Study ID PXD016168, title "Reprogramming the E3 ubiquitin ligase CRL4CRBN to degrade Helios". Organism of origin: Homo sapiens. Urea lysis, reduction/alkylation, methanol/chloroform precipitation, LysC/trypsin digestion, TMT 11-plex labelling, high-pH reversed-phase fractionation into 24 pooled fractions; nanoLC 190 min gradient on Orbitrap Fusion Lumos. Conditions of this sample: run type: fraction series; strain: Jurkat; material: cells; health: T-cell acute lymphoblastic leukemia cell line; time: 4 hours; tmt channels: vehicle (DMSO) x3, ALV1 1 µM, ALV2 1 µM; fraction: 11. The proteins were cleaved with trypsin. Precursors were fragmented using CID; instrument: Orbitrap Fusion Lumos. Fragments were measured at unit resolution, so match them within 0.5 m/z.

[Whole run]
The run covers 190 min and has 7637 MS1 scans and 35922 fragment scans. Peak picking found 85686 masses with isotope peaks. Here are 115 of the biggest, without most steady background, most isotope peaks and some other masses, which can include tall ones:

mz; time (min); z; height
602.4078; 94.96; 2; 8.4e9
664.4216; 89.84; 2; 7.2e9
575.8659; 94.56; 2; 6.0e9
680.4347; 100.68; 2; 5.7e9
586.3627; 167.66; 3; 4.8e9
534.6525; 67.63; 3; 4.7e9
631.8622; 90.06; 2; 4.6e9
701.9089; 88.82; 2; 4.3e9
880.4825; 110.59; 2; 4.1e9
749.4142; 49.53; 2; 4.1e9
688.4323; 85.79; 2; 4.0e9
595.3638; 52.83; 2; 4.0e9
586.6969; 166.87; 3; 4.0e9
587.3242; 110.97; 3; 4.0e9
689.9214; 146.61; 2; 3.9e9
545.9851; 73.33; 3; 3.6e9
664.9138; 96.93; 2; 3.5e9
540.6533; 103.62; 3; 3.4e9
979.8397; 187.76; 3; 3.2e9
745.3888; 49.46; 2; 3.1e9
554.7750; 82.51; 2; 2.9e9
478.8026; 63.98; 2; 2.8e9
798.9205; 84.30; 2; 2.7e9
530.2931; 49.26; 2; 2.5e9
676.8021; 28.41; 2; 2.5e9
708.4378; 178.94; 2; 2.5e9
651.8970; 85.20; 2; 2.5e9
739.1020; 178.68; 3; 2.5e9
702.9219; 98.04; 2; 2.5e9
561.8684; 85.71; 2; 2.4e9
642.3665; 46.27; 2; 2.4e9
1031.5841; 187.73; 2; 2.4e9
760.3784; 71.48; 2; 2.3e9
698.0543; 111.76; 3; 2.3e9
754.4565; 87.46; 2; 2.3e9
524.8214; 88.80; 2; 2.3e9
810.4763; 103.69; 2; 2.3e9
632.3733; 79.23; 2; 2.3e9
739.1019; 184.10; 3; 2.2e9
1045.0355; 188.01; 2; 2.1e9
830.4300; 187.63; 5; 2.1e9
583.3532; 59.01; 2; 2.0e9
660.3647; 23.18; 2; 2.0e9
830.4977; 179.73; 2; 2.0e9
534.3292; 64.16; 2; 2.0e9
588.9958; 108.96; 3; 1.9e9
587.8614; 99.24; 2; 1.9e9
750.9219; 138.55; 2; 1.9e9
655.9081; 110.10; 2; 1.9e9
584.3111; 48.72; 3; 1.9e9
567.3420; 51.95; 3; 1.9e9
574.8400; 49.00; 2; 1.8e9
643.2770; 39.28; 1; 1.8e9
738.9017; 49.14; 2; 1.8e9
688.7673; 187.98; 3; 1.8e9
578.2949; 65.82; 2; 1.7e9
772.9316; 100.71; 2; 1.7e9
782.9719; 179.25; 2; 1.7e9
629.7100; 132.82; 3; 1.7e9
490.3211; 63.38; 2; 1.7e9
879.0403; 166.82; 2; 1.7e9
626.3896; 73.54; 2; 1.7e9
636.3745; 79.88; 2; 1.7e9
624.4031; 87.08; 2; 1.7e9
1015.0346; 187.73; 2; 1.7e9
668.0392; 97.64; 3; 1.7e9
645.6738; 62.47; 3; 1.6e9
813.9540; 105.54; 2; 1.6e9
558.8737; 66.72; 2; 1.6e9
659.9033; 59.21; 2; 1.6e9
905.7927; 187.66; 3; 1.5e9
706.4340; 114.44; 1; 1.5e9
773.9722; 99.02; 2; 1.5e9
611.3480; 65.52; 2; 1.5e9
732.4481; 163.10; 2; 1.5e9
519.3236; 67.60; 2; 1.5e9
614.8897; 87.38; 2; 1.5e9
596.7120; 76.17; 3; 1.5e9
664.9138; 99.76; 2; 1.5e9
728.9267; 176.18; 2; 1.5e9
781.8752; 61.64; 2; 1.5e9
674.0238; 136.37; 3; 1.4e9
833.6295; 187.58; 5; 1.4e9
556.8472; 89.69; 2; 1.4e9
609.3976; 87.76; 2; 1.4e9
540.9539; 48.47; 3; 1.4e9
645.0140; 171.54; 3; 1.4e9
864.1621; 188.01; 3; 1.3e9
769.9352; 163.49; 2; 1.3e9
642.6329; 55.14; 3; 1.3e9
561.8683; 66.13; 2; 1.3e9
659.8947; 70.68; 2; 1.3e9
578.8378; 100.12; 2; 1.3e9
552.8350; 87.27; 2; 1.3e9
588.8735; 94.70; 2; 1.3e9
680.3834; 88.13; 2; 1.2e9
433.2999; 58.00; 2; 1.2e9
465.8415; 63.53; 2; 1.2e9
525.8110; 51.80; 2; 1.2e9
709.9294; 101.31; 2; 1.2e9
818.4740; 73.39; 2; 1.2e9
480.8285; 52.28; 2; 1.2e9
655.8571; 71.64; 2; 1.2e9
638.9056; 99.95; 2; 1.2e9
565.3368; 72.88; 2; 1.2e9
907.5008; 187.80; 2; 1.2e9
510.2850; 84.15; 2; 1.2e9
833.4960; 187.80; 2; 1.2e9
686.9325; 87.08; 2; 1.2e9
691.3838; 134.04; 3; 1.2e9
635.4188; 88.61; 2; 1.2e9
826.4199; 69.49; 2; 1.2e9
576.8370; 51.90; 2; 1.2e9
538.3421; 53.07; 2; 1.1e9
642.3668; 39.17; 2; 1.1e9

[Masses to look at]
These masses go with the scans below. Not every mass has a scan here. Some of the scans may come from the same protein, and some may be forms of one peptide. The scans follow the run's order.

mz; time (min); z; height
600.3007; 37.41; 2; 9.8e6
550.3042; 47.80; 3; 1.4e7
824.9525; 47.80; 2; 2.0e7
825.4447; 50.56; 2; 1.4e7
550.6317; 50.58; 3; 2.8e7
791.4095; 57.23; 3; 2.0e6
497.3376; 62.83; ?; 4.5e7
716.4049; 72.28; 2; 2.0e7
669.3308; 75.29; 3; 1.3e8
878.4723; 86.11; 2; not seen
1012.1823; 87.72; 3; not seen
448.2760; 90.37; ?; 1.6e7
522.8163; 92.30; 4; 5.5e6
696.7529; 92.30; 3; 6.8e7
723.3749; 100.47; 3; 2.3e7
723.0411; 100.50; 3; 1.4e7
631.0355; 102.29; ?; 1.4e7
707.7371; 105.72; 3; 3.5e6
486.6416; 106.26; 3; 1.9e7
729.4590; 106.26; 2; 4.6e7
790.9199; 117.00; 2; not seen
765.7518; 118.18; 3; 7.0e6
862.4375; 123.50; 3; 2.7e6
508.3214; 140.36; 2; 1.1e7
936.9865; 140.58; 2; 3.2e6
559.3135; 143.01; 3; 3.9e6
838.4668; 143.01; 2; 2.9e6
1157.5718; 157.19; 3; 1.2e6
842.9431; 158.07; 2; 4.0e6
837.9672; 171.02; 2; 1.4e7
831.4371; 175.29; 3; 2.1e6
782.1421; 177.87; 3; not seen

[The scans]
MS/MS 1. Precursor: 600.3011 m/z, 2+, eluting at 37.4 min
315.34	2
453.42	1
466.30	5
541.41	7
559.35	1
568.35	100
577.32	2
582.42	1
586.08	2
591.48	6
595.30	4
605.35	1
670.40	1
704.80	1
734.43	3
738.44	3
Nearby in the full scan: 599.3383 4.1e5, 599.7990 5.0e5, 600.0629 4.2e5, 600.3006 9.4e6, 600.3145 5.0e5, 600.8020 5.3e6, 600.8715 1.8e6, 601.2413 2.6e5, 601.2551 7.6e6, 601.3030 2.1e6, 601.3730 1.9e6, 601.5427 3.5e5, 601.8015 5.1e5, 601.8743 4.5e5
Top hit: [TMT6plex]-IM[Oxidation]DEFGSR
Certainty: tentative
Not ruled out: [TMT6plex]-M[Oxidation]EVEQYR (doubtful)
The evidence is split between these peptides.
Protein: Tubulin--tyrosine ligase-like protein 12 (TTLL12, Q14166), if the peptide is right
Labelled peaks (first sequence):
466.30	y(4)
591.48	parent-H2O²⁺
595.30	y(5)
734.43	b(4)

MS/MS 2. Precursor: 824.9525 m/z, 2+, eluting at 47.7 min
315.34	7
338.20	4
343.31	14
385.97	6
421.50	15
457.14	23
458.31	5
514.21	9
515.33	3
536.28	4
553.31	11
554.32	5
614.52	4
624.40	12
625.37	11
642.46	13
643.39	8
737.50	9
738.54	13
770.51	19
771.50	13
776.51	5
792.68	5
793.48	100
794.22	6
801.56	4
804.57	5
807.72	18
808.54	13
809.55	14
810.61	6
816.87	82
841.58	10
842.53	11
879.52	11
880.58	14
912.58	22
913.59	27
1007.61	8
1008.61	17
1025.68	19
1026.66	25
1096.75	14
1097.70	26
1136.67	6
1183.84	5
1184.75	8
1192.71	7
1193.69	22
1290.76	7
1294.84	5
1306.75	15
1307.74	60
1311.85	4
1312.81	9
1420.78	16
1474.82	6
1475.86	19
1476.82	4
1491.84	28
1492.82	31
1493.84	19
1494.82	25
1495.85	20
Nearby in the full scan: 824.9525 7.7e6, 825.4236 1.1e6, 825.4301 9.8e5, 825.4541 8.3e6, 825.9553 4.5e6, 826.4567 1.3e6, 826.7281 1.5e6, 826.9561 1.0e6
Top hit: [TMT6plex]-LNGQQAALASQYR
Certainty: confident
Protein: Protein PRRC2C (PRRC2C, Q9Y520)
Labelled peaks:
315.34	a(1)
338.20	y(2)
343.31	b(1)
536.28	y(4)-NH3
553.31	y(4)
554.32	y(4) iso1
614.52	a(4)
624.40	y(5) or b(4)-H2O
642.46	b(4)
737.50	y(6)
770.51	b(5)
808.54	y(7)
816.87	parent-NH3²⁺
841.58	b(6)
879.52	y(8)
912.58	b(7)
1008.61	b(8)-NH3
1025.68	b(8)
1096.75	b(9)
1183.84	b(10)
1192.71	y(11)
1294.84	b(11)-NH3
1306.75	y(12)
1311.85	b(11)
1474.82	b(12)

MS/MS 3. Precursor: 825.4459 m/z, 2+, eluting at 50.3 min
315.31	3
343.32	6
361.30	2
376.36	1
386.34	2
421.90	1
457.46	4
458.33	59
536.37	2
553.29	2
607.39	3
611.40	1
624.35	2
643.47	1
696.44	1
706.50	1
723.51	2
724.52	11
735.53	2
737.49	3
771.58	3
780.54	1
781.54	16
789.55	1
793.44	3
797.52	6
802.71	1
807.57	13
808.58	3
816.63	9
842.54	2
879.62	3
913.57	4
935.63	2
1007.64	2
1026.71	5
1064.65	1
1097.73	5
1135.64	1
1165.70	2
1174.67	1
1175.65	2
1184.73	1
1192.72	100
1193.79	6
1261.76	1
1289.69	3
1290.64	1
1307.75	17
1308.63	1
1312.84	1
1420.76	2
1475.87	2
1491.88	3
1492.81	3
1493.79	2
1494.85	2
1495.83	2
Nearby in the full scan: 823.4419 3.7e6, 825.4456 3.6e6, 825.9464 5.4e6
Against scan 2, the neutral mass is about 0.99 Da heavier. Shared peaks include that scan's b(1), y(6), y(8) and y(11).
Top hit: [TMT6plex]-LN[Deamidated]GQQAALASQYR
Certainty: confident
Protein: Protein PRRC2C (PRRC2C, Q9Y520)
Labelled peaks:
315.31	a(1)
343.32	b(1)
458.33	b(2)
536.37	y(4)-NH3
607.39	y(5)-NH3
624.35	y(5)
643.47	b(4)
737.49	y(6)
771.58	b(5)
816.63	parent-H2O²⁺
842.54	b(6)
879.62	y(8)
913.57	b(7)
1026.71	b(8)
1097.73	b(9)
1175.65	y(11)-NH3
1184.73	b(10)
1192.72	y(11)
1193.79	y(11) iso1
1289.69	y(12)-H2O
1307.75	y(12)
1308.63	y(12) iso1
1312.84	b(11)
1475.87	b(12)

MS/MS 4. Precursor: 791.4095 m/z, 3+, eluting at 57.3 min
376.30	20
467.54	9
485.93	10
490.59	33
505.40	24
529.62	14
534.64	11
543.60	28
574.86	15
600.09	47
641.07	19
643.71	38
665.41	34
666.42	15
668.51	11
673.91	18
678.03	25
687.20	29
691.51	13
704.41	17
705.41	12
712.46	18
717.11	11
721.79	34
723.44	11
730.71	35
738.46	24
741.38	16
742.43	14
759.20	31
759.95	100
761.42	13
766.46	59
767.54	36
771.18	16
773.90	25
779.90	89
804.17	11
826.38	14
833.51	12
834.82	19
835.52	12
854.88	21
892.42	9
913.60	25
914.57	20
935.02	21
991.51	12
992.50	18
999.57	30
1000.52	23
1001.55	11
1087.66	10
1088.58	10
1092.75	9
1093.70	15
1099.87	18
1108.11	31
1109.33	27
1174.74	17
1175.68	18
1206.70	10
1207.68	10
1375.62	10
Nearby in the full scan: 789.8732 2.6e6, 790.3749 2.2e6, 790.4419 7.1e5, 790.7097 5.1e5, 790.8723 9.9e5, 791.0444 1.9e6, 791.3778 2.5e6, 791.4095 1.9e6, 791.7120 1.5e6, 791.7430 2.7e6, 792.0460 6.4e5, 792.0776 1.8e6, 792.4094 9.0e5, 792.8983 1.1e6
Top hit: [TMT6plex]-RPC[Carbamidomethyl]VQQSLSSSFTC[Carbamidomethyl]EK[TMT6plex]
Certainty: confident
Protein: PWWP domain-containing DNA repair factor 3A (PWWP3A, Q2TAK8)
Labelled peaks:
376.30	y(1)
505.40	y(2)
543.60	b(7)²⁺
600.09	b(8)²⁺
643.71	b(9)²⁺
665.41	y(3)
666.42	y(3) iso1
678.03	b(10)-H2O²⁺
687.20	b(10)²⁺
730.71	b(11)²⁺
766.46	y(4)
767.54	y(4) iso1
804.17	b(12)²⁺
913.60	y(5)
1000.52	y(6)
1001.55	y(6) iso1
1087.66	y(7)
1174.74	y(8)

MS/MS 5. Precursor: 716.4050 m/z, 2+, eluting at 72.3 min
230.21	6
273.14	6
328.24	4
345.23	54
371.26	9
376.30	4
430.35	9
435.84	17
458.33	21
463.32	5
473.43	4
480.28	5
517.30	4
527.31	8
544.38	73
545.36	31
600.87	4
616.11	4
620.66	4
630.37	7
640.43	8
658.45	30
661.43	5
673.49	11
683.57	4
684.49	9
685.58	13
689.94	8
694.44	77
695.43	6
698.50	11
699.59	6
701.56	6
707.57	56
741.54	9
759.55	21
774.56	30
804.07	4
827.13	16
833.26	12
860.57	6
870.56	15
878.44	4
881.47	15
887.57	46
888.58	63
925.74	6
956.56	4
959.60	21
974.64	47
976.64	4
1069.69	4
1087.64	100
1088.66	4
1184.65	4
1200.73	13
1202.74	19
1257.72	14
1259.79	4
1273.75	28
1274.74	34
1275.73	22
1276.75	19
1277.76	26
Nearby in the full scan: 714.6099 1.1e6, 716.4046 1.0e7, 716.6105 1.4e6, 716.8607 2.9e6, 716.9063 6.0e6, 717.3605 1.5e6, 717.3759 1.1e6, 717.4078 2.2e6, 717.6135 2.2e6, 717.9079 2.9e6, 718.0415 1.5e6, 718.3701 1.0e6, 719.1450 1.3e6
Top hit: [TMT6plex]-DLSLTEAQIGR
Certainty: confident
Protein: Zinc finger protein 507 (ZNF507, Q8TCN5)
Labelled peaks:
345.23	y(3) or b(1)
430.35	a(2)
458.33	b(2)
473.43	y(4)
517.30	a(3)
544.38	y(5)
630.37	a(4)
640.43	b(4)-H2O
658.45	b(4)
673.49	y(6)
707.57	parent-H2O²⁺
741.54	b(5)-H2O
759.55	b(5)
774.56	y(7)
860.57	a(6)
870.56	b(6)-H2O or y(8)-NH3
887.57	y(8)
888.58	b(6)
956.56	y(9)-H2O
959.60	b(7)
974.64	y(9)
1087.64	y(10)
1088.66	y(10) iso1
1200.73	b(9)
1257.72	b(10)

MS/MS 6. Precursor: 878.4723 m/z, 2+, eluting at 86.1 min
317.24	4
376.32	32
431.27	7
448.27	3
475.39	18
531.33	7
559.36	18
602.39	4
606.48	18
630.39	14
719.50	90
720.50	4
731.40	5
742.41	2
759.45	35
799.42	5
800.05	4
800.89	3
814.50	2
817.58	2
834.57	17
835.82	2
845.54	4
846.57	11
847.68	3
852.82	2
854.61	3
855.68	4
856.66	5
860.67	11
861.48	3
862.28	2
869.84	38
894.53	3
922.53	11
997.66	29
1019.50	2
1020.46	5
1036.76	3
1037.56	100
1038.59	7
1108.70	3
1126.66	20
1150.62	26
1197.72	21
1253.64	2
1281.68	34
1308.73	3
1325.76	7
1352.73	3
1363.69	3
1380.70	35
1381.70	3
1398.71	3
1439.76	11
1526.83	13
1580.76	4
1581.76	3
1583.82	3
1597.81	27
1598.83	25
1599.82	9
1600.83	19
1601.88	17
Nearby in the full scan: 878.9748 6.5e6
Top hit: [TMT6plex]-SNQAEYDLMVK[TMT6plex]
Certainty: confident
Protein: Protocadherin Fat 1 (FAT1, Q14517)
Labelled peaks:
317.24	b(1)
376.32	y(1)
431.27	b(2)
475.39	y(2)
531.33	a(3)
559.36	b(3)
602.39	a(4)
606.48	y(3)
630.39	b(4)
719.50	y(4)
731.40	a(5)
742.41	b(5)-NH3
759.45	b(5)
817.58	y(5)-NH3
834.57	y(5)
869.84	parent-H2O²⁺
894.53	a(6)
922.53	b(6)
997.66	y(6)
1019.50	b(7)-H2O
1020.46	b(7)-NH3
1037.56	b(7)
1038.59	b(7) iso1
1108.70	y(7)-H2O
1126.66	y(7)
1150.62	b(8)
1197.72	y(8)
1253.64	a(9)
1281.68	b(9)
1308.73	y(9)-NH3
1325.76	y(9)
1352.73	a(10)
1363.69	b(10)-NH3
1380.70	b(10)
1381.70	b(10) iso1
1439.76	y(10)

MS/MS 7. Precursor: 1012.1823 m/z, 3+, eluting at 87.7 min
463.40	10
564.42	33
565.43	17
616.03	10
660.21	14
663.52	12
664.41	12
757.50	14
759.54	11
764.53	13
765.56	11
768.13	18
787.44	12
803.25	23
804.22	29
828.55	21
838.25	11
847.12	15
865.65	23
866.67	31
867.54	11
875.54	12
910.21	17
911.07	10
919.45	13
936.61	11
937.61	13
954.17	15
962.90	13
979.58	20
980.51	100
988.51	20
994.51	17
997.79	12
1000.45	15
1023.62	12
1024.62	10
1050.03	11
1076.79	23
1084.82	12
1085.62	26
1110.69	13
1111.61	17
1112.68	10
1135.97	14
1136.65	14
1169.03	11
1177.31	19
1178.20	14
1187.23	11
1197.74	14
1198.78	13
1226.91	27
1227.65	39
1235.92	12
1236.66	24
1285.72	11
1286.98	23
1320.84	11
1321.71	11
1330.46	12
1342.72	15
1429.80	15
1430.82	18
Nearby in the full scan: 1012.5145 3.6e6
Top hit: [TMT6plex]-VEHSPFSSFASQASGSSSSATTVTSK[TMT6plex] as its M+2 isotope
Certainty: fairly confident
Protein: Lysine-specific demethylase 3B (KDM3B, Q7LBC6)
Labelled peaks:
463.40	y(2)
564.42	y(3)
663.52	y(4)
764.53	y(5)
803.25	b(13)²⁺
865.65	y(6)
936.61	y(7)
1023.62	y(8)
1084.82	b(20)²⁺
1110.69	y(9)
1197.74	y(10)
1198.78	y(10) iso1
1285.72	b(24)²⁺

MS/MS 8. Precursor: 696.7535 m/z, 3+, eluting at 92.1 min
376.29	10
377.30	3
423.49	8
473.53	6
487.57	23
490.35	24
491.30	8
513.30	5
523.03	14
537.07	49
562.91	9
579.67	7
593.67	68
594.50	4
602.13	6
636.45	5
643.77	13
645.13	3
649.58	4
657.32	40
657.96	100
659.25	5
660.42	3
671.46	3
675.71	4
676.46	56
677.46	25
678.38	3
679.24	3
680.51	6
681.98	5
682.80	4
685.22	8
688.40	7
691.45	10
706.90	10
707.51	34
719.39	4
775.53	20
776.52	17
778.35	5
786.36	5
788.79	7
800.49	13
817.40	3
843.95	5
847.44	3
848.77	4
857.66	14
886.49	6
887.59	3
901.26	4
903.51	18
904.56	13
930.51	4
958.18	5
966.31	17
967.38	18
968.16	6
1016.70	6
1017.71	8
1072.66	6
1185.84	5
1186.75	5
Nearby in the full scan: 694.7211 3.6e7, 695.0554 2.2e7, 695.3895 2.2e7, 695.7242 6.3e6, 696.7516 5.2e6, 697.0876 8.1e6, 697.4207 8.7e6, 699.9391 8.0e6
Top hit: [TMT6plex]-K[TMT6plex]EEQVIQVWNK[TMT6plex]
Certainty: confident
Protein: Protein PRRC2C (PRRC2C, Q9Y520)
Labelled peaks:
376.29	y(1)
377.30	y(1) iso1
487.57	b(4)²⁺
490.35	y(2)
491.30	y(2) iso1
537.07	b(5)²⁺
593.67	b(6)²⁺
657.32	b(7)²⁺
676.46	y(3)
677.46	y(3) iso1
706.90	b(8)²⁺
775.53	y(4)
886.49	y(5)-NH3
887.59	y(5)-NH3 iso1
903.51	y(5)
904.56	y(5) iso1
1016.70	y(6)
1072.66	b(5)
1185.84	b(6)

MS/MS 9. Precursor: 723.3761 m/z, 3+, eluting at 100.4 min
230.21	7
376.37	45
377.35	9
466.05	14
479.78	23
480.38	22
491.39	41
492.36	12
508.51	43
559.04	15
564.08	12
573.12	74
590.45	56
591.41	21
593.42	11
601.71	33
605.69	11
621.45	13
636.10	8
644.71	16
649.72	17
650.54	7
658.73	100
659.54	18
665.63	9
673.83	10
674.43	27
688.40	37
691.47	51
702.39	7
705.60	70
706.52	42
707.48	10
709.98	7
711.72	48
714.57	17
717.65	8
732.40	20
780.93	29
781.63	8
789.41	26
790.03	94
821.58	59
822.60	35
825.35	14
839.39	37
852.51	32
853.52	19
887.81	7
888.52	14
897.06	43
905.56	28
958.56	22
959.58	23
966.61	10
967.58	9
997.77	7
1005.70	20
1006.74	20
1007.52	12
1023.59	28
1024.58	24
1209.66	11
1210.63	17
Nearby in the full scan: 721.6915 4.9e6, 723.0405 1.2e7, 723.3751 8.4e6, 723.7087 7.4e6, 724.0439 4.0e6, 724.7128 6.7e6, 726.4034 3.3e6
Top hit: [TMT6plex]-YSLLDHGEGN[Deamidated]FDVDK[TMT6plex]
Certainty: leaning
Not ruled out: [TMT6plex]-YSLLDHGEGNFDVDK[TMT6plex] as its M+1 isotope (doubtful)
A deamidated peptide is hard to tell from a heavier isotope of the unmodified one.
Protein: Protocadherin Fat 1 (FAT1, Q14517)
Labelled peaks (first sequence):
376.37	y(1)
377.35	y(1) iso1
479.78	b(6)²⁺
480.38	b(2)
491.39	y(2)
492.36	y(2) iso1
508.51	b(7)²⁺
564.08	b(8)-H2O²⁺ or y(13)³⁺
573.12	b(8)²⁺
590.45	y(3)
591.41	y(3) iso1
593.42	b(3)
601.71	b(9)²⁺
658.73	b(10)²⁺
674.43	y(10)²⁺
705.60	y(4)
717.65	parent-H2O³⁺
780.93	b(12)-H2O²⁺
790.03	b(12)²⁺
821.58	b(5)
822.60	b(5) iso1
839.39	b(13)²⁺
852.51	y(5)
853.52	y(5) iso1
897.06	b(14)²⁺
958.56	b(6)
967.58	y(6)
1210.63	y(9)

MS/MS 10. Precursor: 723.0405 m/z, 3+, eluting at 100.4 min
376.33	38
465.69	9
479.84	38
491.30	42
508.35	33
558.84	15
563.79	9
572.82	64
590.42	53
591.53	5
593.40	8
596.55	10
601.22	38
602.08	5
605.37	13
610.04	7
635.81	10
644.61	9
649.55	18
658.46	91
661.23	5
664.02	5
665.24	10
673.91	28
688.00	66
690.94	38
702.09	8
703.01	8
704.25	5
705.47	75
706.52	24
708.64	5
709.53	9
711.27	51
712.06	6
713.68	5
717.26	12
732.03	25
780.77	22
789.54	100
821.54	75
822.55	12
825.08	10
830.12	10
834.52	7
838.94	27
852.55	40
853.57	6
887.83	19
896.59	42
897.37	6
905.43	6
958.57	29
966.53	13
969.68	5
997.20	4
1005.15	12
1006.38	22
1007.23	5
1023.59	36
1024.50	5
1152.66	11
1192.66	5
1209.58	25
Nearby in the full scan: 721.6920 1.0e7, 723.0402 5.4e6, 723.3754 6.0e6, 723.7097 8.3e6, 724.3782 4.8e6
Top hit: [TMT6plex]-YSLLDHGEGNFDVDK[TMT6plex]
Certainty: confident
Protein: Protocadherin Fat 1 (FAT1, Q14517)
Labelled peaks:
376.33	y(1)
479.84	b(6)²⁺
491.30	y(2)
508.35	b(7)²⁺
572.82	b(8)²⁺
590.42	y(3)
591.53	y(3) iso1
593.40	b(3)
596.55	y(9)-H2O²⁺
601.22	b(9)²⁺
605.37	y(9)²⁺
649.55	b(10)-H2O²⁺
658.46	b(10)²⁺
673.91	y(10)²⁺
705.47	y(4)
717.26	parent-H2O³⁺
732.03	b(11)²⁺
789.54	b(12)²⁺
821.54	b(5)
822.55	b(5) iso1
830.12	b(13)-H2O²⁺
834.52	y(5)-H2O
838.94	b(13)²⁺
852.55	y(5)
853.57	y(5) iso1
896.59	b(14)²⁺
958.57	b(6)
966.53	y(6)
1023.59	y(7)
1024.50	y(7) iso1
1152.66	y(8)
1192.66	y(9)-NH3
1209.58	y(9)

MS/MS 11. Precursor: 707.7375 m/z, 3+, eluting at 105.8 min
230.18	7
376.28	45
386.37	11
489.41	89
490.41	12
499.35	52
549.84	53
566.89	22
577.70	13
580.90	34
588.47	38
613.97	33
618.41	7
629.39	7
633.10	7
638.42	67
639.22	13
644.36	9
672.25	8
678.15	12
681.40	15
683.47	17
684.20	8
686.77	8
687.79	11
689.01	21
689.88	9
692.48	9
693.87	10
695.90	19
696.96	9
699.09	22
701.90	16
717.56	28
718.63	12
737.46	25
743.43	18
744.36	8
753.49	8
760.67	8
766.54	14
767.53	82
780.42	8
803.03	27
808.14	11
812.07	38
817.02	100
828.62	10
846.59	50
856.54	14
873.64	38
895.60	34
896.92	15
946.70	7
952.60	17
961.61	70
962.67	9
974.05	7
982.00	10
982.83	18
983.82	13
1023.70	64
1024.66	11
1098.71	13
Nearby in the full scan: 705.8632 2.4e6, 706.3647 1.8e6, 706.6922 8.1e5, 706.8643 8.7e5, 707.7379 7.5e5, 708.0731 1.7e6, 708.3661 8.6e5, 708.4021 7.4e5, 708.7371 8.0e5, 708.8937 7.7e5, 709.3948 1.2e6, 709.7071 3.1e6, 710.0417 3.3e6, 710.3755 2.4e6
Top hit: [TMT6plex]-VGIPIGEGAHDEEVLK[TMT6plex]
Certainty: confident
Protein: Lysine-specific demethylase 3B (KDM3B, Q7LBC6)
Labelled peaks:
376.28	y(1)
386.37	b(2)
489.41	y(2)
490.41	y(2) iso1
499.35	b(3)
549.84	y(7)²⁺
580.90	b(10)²⁺
588.47	y(3)
613.97	y(9)²⁺
629.39	b(11)-H2O²⁺
638.42	b(11)²⁺
693.87	b(12)-H2O²⁺
701.90	parent-H2O³⁺
717.56	y(4)
718.63	y(4) iso1
766.54	b(6)
767.53	b(13)²⁺
803.03	y(13)-H2O²⁺
808.14	b(14)-H2O²⁺
812.07	y(13)²⁺
817.02	b(14)²⁺
846.59	y(5)
873.64	b(15)²⁺
895.60	b(7)
896.92	y(15)²⁺
952.60	b(8)
961.61	y(6)
962.67	y(6) iso1
1023.70	b(9)
1024.66	b(9) iso1
1098.71	y(7)

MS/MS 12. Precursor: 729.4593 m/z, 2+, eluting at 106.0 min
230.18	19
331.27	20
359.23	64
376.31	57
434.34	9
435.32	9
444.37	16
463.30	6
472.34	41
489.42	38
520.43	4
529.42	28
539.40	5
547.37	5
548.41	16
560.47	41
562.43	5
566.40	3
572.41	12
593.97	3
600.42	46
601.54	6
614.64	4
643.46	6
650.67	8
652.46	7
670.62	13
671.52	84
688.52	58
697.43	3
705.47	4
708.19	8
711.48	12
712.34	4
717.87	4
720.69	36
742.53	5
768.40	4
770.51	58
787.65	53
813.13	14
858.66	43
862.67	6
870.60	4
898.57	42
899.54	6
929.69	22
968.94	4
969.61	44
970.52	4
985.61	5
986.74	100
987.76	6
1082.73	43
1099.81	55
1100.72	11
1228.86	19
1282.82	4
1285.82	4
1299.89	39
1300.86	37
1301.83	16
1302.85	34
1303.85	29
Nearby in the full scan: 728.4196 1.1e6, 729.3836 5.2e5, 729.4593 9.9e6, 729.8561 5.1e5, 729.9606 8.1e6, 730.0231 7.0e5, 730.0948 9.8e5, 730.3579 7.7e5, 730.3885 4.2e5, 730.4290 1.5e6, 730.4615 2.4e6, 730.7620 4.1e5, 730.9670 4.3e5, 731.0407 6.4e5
Top hit: [TMT6plex]-EIGAAVQALK[TMT6plex]
Certainty: confident
Protein: Pleckstrin homology domain-containing family A member 2 (PLEKHA2, Q9HB19)
Labelled peaks:
331.27	a(1)
359.23	b(1)
376.31	y(1)
444.37	a(2)
472.34	b(2)
489.42	y(2)
529.42	b(3)
560.47	y(3)
572.41	a(4)
600.42	b(4)
601.54	b(4) iso1
643.46	a(5)
670.62	y(4)-H2O
671.52	b(5)
688.52	y(4)
720.69	parent-H2O²⁺
742.53	a(6)
770.51	b(6)
787.65	y(5)
858.66	y(6)
870.60	a(7)
898.57	b(7)
899.54	b(7) iso1
929.69	y(7)
969.61	b(8)
970.52	b(8) iso1
986.74	y(8)
987.76	y(8) iso1
1082.73	b(9)
1099.81	y(9)
1100.72	y(9) iso1

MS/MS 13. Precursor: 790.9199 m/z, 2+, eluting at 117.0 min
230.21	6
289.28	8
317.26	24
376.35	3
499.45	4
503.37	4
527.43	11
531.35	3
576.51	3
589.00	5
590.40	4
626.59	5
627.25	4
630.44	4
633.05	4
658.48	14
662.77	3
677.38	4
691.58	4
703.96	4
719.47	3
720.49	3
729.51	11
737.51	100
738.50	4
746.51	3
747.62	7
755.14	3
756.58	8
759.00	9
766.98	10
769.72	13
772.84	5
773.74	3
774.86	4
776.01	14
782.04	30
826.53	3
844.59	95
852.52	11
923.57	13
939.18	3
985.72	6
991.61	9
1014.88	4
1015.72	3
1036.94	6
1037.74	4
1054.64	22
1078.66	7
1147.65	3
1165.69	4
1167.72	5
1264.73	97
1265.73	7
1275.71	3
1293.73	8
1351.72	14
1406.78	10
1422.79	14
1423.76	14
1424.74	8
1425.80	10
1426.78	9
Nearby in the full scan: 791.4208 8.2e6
Top hit: [TMT6plex]-SPIMADFSSQIR
Certainty: confident
Protein: Cullin-associated NEDD8-dissociated protein 2 (CAND2, O75155)
Labelled peaks:
289.28	a(1)
317.26	b(1)
499.45	a(3)
503.37	y(4)
527.43	b(3)
590.40	y(5)
630.44	a(4)
633.05	y(11)²⁺
658.48	b(4)
719.47	y(6)-H2O
720.49	y(6)-NH3
729.51	b(5)
737.51	y(6)
738.50	y(6) iso1
782.04	parent-H2O²⁺
826.53	b(6)-H2O
844.59	b(6)
852.52	y(7)
923.57	y(8)
991.61	b(7)
1054.64	y(9)
1078.66	b(8)
1147.65	b(9)-H2O
1165.69	b(9)
1167.72	y(10)
1264.73	y(11)
1275.71	b(10)-H2O
1293.73	b(10)
1406.78	b(11)

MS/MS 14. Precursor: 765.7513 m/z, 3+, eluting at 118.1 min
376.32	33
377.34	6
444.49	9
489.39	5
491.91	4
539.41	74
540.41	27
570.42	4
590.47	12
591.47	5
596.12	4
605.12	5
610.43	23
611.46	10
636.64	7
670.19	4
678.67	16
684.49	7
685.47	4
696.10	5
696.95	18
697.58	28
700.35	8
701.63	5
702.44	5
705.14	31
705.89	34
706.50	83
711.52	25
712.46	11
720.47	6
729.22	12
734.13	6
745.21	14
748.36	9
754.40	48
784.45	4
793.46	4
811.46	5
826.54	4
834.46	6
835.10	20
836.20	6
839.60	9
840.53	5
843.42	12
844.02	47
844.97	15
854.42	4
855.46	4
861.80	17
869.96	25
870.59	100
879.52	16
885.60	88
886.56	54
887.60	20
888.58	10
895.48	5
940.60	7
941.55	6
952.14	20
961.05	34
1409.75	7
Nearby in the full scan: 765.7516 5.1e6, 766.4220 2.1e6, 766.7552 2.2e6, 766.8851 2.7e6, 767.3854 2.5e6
Top hit: [TMT6plex]-VLGANSNPPEFTQTAYK[TMT6plex]
Certainty: confident
Protein: Protocadherin Fat 1 (FAT1, Q14517)
Labelled peaks:
376.32	y(1)
377.34	y(1) iso1
491.91	b(8)²⁺
539.41	y(2)
570.42	b(4)
605.12	b(10)²⁺
610.43	y(3)
611.46	y(3) iso1
678.67	b(11)²⁺
684.49	b(5)
685.47	b(5) iso1
696.95	y(10)-H2O²⁺
705.89	y(10)²⁺
711.52	y(4)
712.46	y(4) iso1
729.22	b(12)²⁺
834.46	b(14)-H2O²⁺
839.60	y(5)
840.53	y(5) iso1
843.42	b(14)²⁺
869.96	b(15)-H2O²⁺
885.60	b(7)
886.56	b(7) iso1
940.60	y(6)

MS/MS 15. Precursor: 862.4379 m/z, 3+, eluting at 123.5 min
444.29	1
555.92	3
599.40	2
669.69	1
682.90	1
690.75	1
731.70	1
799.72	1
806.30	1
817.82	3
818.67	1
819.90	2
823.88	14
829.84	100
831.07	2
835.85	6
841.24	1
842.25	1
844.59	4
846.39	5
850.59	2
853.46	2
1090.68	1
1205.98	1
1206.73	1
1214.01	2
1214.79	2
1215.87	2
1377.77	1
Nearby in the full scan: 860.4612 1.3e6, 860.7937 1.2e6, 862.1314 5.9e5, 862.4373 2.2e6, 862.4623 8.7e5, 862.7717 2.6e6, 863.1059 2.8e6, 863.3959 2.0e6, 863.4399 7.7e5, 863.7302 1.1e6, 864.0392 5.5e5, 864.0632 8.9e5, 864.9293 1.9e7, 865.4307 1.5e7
Top hit: not identified

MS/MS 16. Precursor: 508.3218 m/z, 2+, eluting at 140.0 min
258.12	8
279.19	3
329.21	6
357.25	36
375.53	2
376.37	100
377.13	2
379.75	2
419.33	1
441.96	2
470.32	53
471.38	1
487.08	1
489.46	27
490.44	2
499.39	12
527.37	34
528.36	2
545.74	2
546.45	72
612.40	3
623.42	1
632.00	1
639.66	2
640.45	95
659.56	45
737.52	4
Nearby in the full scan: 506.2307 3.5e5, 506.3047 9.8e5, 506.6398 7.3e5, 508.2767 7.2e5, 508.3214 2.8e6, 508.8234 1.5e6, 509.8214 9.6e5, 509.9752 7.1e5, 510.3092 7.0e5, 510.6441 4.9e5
Top hit: DIAGIGLK[TMT6plex]
Certainty: confident
Protein: Cullin-associated NEDD8-dissociated protein 2 (CAND2, O75155)
Labelled peaks:
329.21	a(4)
357.25	b(4)
376.37	y(1)
470.32	b(5)
489.46	y(2)
490.44	y(2) iso1
527.37	b(6)
546.45	y(3)
612.40	a(7)
640.45	b(7)
659.56	y(4)

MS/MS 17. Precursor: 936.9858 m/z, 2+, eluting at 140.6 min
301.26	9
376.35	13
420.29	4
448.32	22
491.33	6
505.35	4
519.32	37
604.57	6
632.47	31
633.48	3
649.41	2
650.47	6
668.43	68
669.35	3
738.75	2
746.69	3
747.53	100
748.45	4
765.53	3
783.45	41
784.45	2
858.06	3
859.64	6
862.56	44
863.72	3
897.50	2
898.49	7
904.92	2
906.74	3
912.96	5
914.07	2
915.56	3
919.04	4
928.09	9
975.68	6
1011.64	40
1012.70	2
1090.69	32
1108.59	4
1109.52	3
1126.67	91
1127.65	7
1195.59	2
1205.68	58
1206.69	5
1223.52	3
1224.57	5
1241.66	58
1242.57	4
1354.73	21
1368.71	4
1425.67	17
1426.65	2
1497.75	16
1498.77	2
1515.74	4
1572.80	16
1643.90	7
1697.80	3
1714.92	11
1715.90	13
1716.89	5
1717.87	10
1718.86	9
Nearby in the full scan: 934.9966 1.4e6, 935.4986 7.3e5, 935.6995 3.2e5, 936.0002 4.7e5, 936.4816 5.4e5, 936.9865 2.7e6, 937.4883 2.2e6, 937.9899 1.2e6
Top hit: [TMT6plex]-AFALN[Deamidated]DLDDYEK[TMT6plex]
Certainty: confident
Protein: Tubulin--tyrosine ligase-like protein 12 (TTLL12, Q14166)
Labelled peaks:
301.26	b(1)
376.35	y(1)
420.29	a(2)
448.32	b(2)
491.33	a(3)
505.35	y(2)
519.32	b(3)
604.57	a(4)
632.47	b(4)
633.48	b(4) iso1
650.47	y(3)-H2O
668.43	y(3)
669.35	y(3) iso1
747.53	b(5)
748.45	b(5) iso1
765.53	y(4)-H2O
783.45	y(4)
784.45	y(4) iso1
862.56	b(6)
863.72	b(6) iso1
898.49	y(5)
928.09	parent-H2O²⁺
975.68	b(7)
1011.64	y(6)
1012.70	y(6) iso1
1090.69	b(8)
1108.59	y(7)-H2O
1126.67	y(7)
1127.65	y(7) iso1
1205.68	b(9)
1206.69	b(9) iso1
1224.57	y(8)-NH3
1241.66	y(8)
1242.57	y(8) iso1
1354.73	y(9)
1368.71	b(10)
1425.67	y(10)
1426.65	y(10) iso1
1497.75	b(11)
1498.77	b(11) iso1
1572.80	y(11)

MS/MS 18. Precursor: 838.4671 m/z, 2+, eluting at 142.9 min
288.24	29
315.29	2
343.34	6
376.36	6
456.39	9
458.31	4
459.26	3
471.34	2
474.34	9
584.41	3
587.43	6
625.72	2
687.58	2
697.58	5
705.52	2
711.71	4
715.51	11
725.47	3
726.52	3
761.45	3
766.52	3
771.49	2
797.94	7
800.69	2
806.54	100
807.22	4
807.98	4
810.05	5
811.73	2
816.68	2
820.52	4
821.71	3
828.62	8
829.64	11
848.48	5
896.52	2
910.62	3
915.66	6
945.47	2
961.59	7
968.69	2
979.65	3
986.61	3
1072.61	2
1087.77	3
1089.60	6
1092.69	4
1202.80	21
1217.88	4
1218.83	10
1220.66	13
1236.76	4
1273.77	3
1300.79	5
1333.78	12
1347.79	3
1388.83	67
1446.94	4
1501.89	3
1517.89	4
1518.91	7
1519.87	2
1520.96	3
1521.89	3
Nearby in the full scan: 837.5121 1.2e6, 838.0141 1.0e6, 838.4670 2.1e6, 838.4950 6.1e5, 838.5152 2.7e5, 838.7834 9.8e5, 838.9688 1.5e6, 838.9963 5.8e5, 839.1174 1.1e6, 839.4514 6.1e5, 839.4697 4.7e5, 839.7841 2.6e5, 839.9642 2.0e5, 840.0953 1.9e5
Top hit: [TMT6plex]-LIMQISATDADIR
Certainty: confident
Protein: Protocadherin Fat 1 (FAT1, Q14517)
Labelled peaks:
288.24	y(2)
315.29	a(1)
343.34	b(1)
456.39	b(2)
474.34	y(4)
587.43	b(3)
687.58	a(4)
697.58	b(4)-H2O
715.51	b(4)
761.45	y(7)
800.69	a(5)
828.62	b(5)
829.64	parent-H2O²⁺
848.48	y(8)
915.66	b(6)
961.59	y(9)
968.69	b(7)-H2O
986.61	b(7)
1072.61	y(10)-NH3
1087.77	b(8)
1089.60	y(10)
1202.80	b(9)
1220.66	y(11)
1273.77	b(10)
1333.78	y(12)
1388.83	b(11)
1501.89	b(12)

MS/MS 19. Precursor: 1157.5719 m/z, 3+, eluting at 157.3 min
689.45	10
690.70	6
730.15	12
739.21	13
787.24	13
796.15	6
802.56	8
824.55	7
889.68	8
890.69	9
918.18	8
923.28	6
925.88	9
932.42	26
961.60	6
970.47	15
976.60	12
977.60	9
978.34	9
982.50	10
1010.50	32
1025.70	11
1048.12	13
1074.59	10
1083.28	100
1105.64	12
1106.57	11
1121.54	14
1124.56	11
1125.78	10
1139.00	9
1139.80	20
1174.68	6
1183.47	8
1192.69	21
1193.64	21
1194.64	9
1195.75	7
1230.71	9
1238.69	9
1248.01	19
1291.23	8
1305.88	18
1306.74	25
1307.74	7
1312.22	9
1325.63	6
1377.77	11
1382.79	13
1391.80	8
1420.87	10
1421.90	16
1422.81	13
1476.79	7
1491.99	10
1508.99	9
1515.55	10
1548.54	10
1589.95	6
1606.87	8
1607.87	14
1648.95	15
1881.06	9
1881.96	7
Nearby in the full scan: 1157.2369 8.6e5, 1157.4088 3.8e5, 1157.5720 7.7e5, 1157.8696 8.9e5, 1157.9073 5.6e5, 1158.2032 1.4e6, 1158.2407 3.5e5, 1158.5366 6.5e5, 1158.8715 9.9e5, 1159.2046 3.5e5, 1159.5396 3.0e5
Top hit: [TMT6plex]-ERPGSTASESSASLGSEWDLSESSLSNLSLR as its M+2 isotope
Certainty: fairly confident
Protein: DENN domain-containing protein 4B (DENND4B, O75064)
Labelled peaks:
689.45	y(6)
739.21	b(13)²⁺
802.56	y(7)
889.68	y(8)
923.28	b(17)-H2O²⁺
976.60	y(9)
977.60	y(9) iso1
1105.64	y(10)
1139.00	b(20)²⁺
1174.68	y(11)-H2O
1192.69	y(11)
1305.88	y(12)
1306.74	y(25)²⁺
1391.80	y(27)-H2O²⁺
1420.87	y(13)
1476.79	b(13)
1589.95	b(14)
1606.87	y(14)

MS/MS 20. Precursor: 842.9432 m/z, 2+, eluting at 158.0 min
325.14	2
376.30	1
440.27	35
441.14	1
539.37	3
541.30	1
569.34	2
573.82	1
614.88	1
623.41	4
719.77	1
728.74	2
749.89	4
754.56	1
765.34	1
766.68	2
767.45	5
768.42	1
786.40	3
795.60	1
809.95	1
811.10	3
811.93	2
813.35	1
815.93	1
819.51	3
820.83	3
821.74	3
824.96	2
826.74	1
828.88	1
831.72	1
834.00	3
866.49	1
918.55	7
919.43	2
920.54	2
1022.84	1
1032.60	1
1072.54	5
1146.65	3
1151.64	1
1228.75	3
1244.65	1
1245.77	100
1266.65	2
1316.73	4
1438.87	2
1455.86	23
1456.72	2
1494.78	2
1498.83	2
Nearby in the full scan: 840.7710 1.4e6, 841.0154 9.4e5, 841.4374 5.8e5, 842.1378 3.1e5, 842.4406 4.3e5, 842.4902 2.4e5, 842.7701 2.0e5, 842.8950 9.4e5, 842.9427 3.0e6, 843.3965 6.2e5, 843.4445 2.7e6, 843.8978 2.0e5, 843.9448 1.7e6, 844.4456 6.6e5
Top hit: [TMT6plex]-MEDTLVNNVPLPN
Certainty: confident
Protein: Protein PRRC2C (PRRC2C, Q9Y520)
Labelled peaks:
440.27	y(4)
441.14	y(4) iso1
539.37	y(5)
767.45	y(7)
768.42	y(7) iso1
819.51	b(5)
834.00	parent-H2O²⁺
918.55	b(6)
919.43	b(6) iso1
1032.60	b(7)
1146.65	b(8)
1228.75	b(9)-NH3
1245.77	b(9)
1455.86	b(11)
1456.72	b(11) iso1

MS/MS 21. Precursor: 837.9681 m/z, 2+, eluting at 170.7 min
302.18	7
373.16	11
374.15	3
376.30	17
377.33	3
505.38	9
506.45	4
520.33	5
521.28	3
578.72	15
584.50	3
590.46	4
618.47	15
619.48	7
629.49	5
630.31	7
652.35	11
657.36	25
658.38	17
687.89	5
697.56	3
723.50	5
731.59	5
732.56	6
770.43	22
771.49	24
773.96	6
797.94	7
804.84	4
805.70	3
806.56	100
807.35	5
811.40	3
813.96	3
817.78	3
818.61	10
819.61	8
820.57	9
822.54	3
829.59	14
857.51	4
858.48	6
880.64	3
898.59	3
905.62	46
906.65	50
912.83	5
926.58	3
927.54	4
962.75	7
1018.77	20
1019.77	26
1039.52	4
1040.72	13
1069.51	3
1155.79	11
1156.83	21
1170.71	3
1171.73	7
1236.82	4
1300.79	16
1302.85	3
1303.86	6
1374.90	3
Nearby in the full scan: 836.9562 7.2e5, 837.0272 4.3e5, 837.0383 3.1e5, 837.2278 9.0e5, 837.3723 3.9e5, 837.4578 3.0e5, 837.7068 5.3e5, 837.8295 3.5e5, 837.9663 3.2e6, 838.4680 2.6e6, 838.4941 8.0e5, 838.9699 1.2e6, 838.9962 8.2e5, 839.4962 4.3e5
Top hit: [Acetyl]-STAAFHISSLLEK[TMT6plex]
Certainty: confident
Protein: Cullin-associated NEDD8-dissociated protein 2 (CAND2, O75155)
Labelled peaks:
302.18	b(3)
373.16	b(4)
374.15	b(4) iso1
376.30	y(1)
377.33	y(1) iso1
505.38	y(2)
506.45	y(2) iso1
520.33	b(5)
578.72	y(8)²⁺
618.47	y(3)
619.48	y(3) iso1
652.35	y(9)²⁺
657.36	b(6)
731.59	y(4)
770.43	b(7)
818.61	y(5)
857.51	b(8)
905.62	y(6)
926.58	b(9)-H2O
1018.77	y(7)
1039.52	b(10)-H2O
1155.79	y(8)
1170.71	b(11)
1302.85	y(9)

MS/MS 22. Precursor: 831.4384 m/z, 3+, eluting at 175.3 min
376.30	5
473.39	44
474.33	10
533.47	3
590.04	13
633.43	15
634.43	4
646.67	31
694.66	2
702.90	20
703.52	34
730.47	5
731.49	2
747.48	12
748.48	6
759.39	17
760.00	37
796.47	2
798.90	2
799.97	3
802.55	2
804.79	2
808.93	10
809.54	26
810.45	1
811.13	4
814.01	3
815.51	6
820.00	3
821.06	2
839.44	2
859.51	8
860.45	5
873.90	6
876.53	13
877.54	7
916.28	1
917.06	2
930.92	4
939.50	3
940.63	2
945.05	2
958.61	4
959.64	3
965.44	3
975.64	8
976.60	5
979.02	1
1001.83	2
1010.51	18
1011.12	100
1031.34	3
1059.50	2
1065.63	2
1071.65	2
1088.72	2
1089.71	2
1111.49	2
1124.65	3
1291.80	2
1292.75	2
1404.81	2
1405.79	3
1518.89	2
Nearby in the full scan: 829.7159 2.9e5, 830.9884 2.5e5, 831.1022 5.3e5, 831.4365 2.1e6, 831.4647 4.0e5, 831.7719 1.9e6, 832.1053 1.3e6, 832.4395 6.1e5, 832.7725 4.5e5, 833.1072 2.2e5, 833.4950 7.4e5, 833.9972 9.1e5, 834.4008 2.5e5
Top hit: [TMT6plex]-GM[Oxidation]GM[Oxidation]NSPELLLLVENC[Carbamidomethyl]PK[TMT6plex]
Certainty: confident
Protein: Symplekin (SYMPK, Q92797)
Labelled peaks:
376.30	y(1)
473.39	y(2)
474.33	y(2) iso1
590.04	b(9)²⁺
633.43	y(3)
634.43	y(3) iso1
646.67	b(10)²⁺
702.90	b(11)²⁺
730.47	y(4)-NH3
731.49	y(4)-NH3 iso1
747.48	y(4)
748.48	y(4) iso1
759.39	b(12)²⁺
799.97	b(13)-H2O²⁺
808.93	b(13)²⁺
839.44	b(6)
859.51	y(5)-NH3
860.45	y(5)-NH3 iso1
876.53	y(5)
877.54	y(5) iso1
958.61	y(6)-NH3
959.64	y(6)-NH3 iso1
975.64	y(6)
976.60	y(6) iso1
1010.51	b(16)²⁺
1065.63	b(8)
1071.65	y(7)-NH3
1088.72	y(7)
1089.71	y(7) iso1
1291.80	b(10)
1292.75	b(10) iso1
1404.81	b(11)

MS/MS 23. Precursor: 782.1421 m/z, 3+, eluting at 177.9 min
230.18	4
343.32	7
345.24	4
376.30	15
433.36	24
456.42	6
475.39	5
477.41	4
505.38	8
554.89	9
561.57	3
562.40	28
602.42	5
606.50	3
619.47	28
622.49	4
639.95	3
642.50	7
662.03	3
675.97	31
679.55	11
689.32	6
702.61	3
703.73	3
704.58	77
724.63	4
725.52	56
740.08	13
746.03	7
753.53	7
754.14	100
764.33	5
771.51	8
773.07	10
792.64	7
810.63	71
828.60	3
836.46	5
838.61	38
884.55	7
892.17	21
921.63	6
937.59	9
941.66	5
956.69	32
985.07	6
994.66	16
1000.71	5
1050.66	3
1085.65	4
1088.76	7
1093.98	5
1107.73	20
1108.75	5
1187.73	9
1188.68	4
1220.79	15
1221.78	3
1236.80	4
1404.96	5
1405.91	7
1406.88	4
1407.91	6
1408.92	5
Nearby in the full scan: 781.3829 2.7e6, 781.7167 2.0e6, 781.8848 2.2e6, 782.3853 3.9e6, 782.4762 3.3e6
Top hit: [TMT6plex]-DK[TMT6plex]PPLVELGVLYEGK[TMT6plex]
Certainty: confident
Protein: DENN domain-containing protein 4B (DENND4B, O75064)
Labelled peaks:
345.24	b(1)
376.30	y(1)
433.36	y(2)
505.38	b(5)²⁺
562.40	y(3)
675.97	b(8)²⁺
702.61	b(2)
704.58	b(9)²⁺
725.52	y(4)
754.14	b(10)²⁺
771.51	a(3)
810.63	b(11)²⁺
838.61	y(5)
892.17	b(12)²⁺
937.59	y(6)
956.69	b(13)²⁺
985.07	b(14)²⁺
994.66	y(7)
1000.71	y(14)²⁺
1107.73	y(8)
1220.79	b(7)-NH3
1221.78	b(7)-NH3 iso1
1236.80	y(9)
1407.91	b(9)
1408.92	b(9) iso1

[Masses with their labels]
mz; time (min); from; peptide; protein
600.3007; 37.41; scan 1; [TMT6plex]-IM[Oxidation]DEFGSR (only a guess); TTLL12, if the peptide is right
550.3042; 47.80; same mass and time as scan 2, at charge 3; [TMT6plex]-LNGQQAALASQYR; PRRC2C
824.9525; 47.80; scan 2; [TMT6plex]-LNGQQAALASQYR; PRRC2C
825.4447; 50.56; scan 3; [TMT6plex]-LN[Deamidated]GQQAALASQYR; PRRC2C
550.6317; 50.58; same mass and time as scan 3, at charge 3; [TMT6plex]-LN[Deamidated]GQQAALASQYR; PRRC2C
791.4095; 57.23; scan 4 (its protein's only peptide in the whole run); [TMT6plex]-RPC[Carbamidomethyl]VQQSLSSSFTC[Carbamidomethyl]EK[TMT6plex]; PWWP3A (rests on one peptide)
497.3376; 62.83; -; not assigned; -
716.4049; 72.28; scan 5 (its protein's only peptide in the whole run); [TMT6plex]-DLSLTEAQIGR; ZNF507 (rests on one peptide)
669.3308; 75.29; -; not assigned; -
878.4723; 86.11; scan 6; [TMT6plex]-SNQAEYDLMVK[TMT6plex]; FAT1
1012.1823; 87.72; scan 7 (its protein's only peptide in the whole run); [TMT6plex]-VEHSPFSSFASQASGSSSSATTVTSK[TMT6plex] as its M+2 isotope; KDM3B (rests on one peptide)
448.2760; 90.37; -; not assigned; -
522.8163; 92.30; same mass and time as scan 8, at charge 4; [TMT6plex]-K[TMT6plex]EEQVIQVWNK[TMT6plex]; PRRC2C
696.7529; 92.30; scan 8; [TMT6plex]-K[TMT6plex]EEQVIQVWNK[TMT6plex]; PRRC2C
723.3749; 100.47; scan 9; [TMT6plex]-YSLLDHGEGN[Deamidated]FDVDK[TMT6plex] (uncertain); FAT1
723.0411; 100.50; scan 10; [TMT6plex]-YSLLDHGEGNFDVDK[TMT6plex]; FAT1
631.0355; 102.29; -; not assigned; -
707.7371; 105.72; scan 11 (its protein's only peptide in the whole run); [TMT6plex]-VGIPIGEGAHDEEVLK[TMT6plex]; KDM3B (rests on one peptide)
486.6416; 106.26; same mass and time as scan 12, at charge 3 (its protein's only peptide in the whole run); [TMT6plex]-EIGAAVQALK[TMT6plex]; PLEKHA2 (rests on one peptide)
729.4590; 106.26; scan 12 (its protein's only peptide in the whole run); [TMT6plex]-EIGAAVQALK[TMT6plex]; PLEKHA2 (rests on one peptide)
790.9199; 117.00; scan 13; [TMT6plex]-SPIMADFSSQIR; CAND2
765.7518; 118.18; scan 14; [TMT6plex]-VLGANSNPPEFTQTAYK[TMT6plex]; FAT1
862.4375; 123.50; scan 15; not assigned; -
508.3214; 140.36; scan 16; DIAGIGLK[TMT6plex]; CAND2
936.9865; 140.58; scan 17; [TMT6plex]-AFALN[Deamidated]DLDDYEK[TMT6plex]; TTLL12
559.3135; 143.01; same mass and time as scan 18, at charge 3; [TMT6plex]-LIMQISATDADIR; FAT1
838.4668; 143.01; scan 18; [TMT6plex]-LIMQISATDADIR; FAT1
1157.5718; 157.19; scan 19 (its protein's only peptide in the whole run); [TMT6plex]-ERPGSTASESSASLGSEWDLSESSLSNLSLR as its M+2 isotope; DENND4B (rests on one peptide)
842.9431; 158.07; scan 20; [TMT6plex]-MEDTLVNNVPLPN; PRRC2C
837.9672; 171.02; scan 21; [Acetyl]-STAAFHISSLLEK[TMT6plex]; CAND2
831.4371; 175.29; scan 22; [TMT6plex]-GM[Oxidation]GM[Oxidation]NSPELLLLVENC[Carbamidomethyl]PK[TMT6plex]; SYMPK
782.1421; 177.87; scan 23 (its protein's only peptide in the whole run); [TMT6plex]-DK[TMT6plex]PPLVELGVLYEGK[TMT6plex]; DENND4B (rests on one peptide)

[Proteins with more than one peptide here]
- Scans 2, 3, 8 and 20: 3 peptides of Protein PRRC2C (PRRC2C, Q9Y520). These scans cover residues 230-242, 1701-1711 and 2208-2220 of its 2896 residues.
- Scans 6, 9, 10, 14 and 18: 4 peptides of Protocadherin Fat 1 (FAT1, Q14517). These scans cover residues 453-469, 964-978, 1628-1638 and 3041-3053 of its 4588 residues.
- Scans 7 and 11: 2 peptides of Lysine-specific demethylase 3B (KDM3B, Q7LBC6). These scans cover residues 644-669 and 1573-1588 of its 1761 residues.
- Scans 13, 16 and 21: 3 peptides of Cullin-associated NEDD8-dissociated protein 2 (CAND2, O75155). These scans cover residues 2-14, 104-111 and 1197-1208 of its 1236 residues.
- Scans 19 and 23: 2 peptides of DENN domain-containing protein 4B (DENND4B, O75064). These scans cover residues 98-112 and 1102-1132 of its 1496 residues.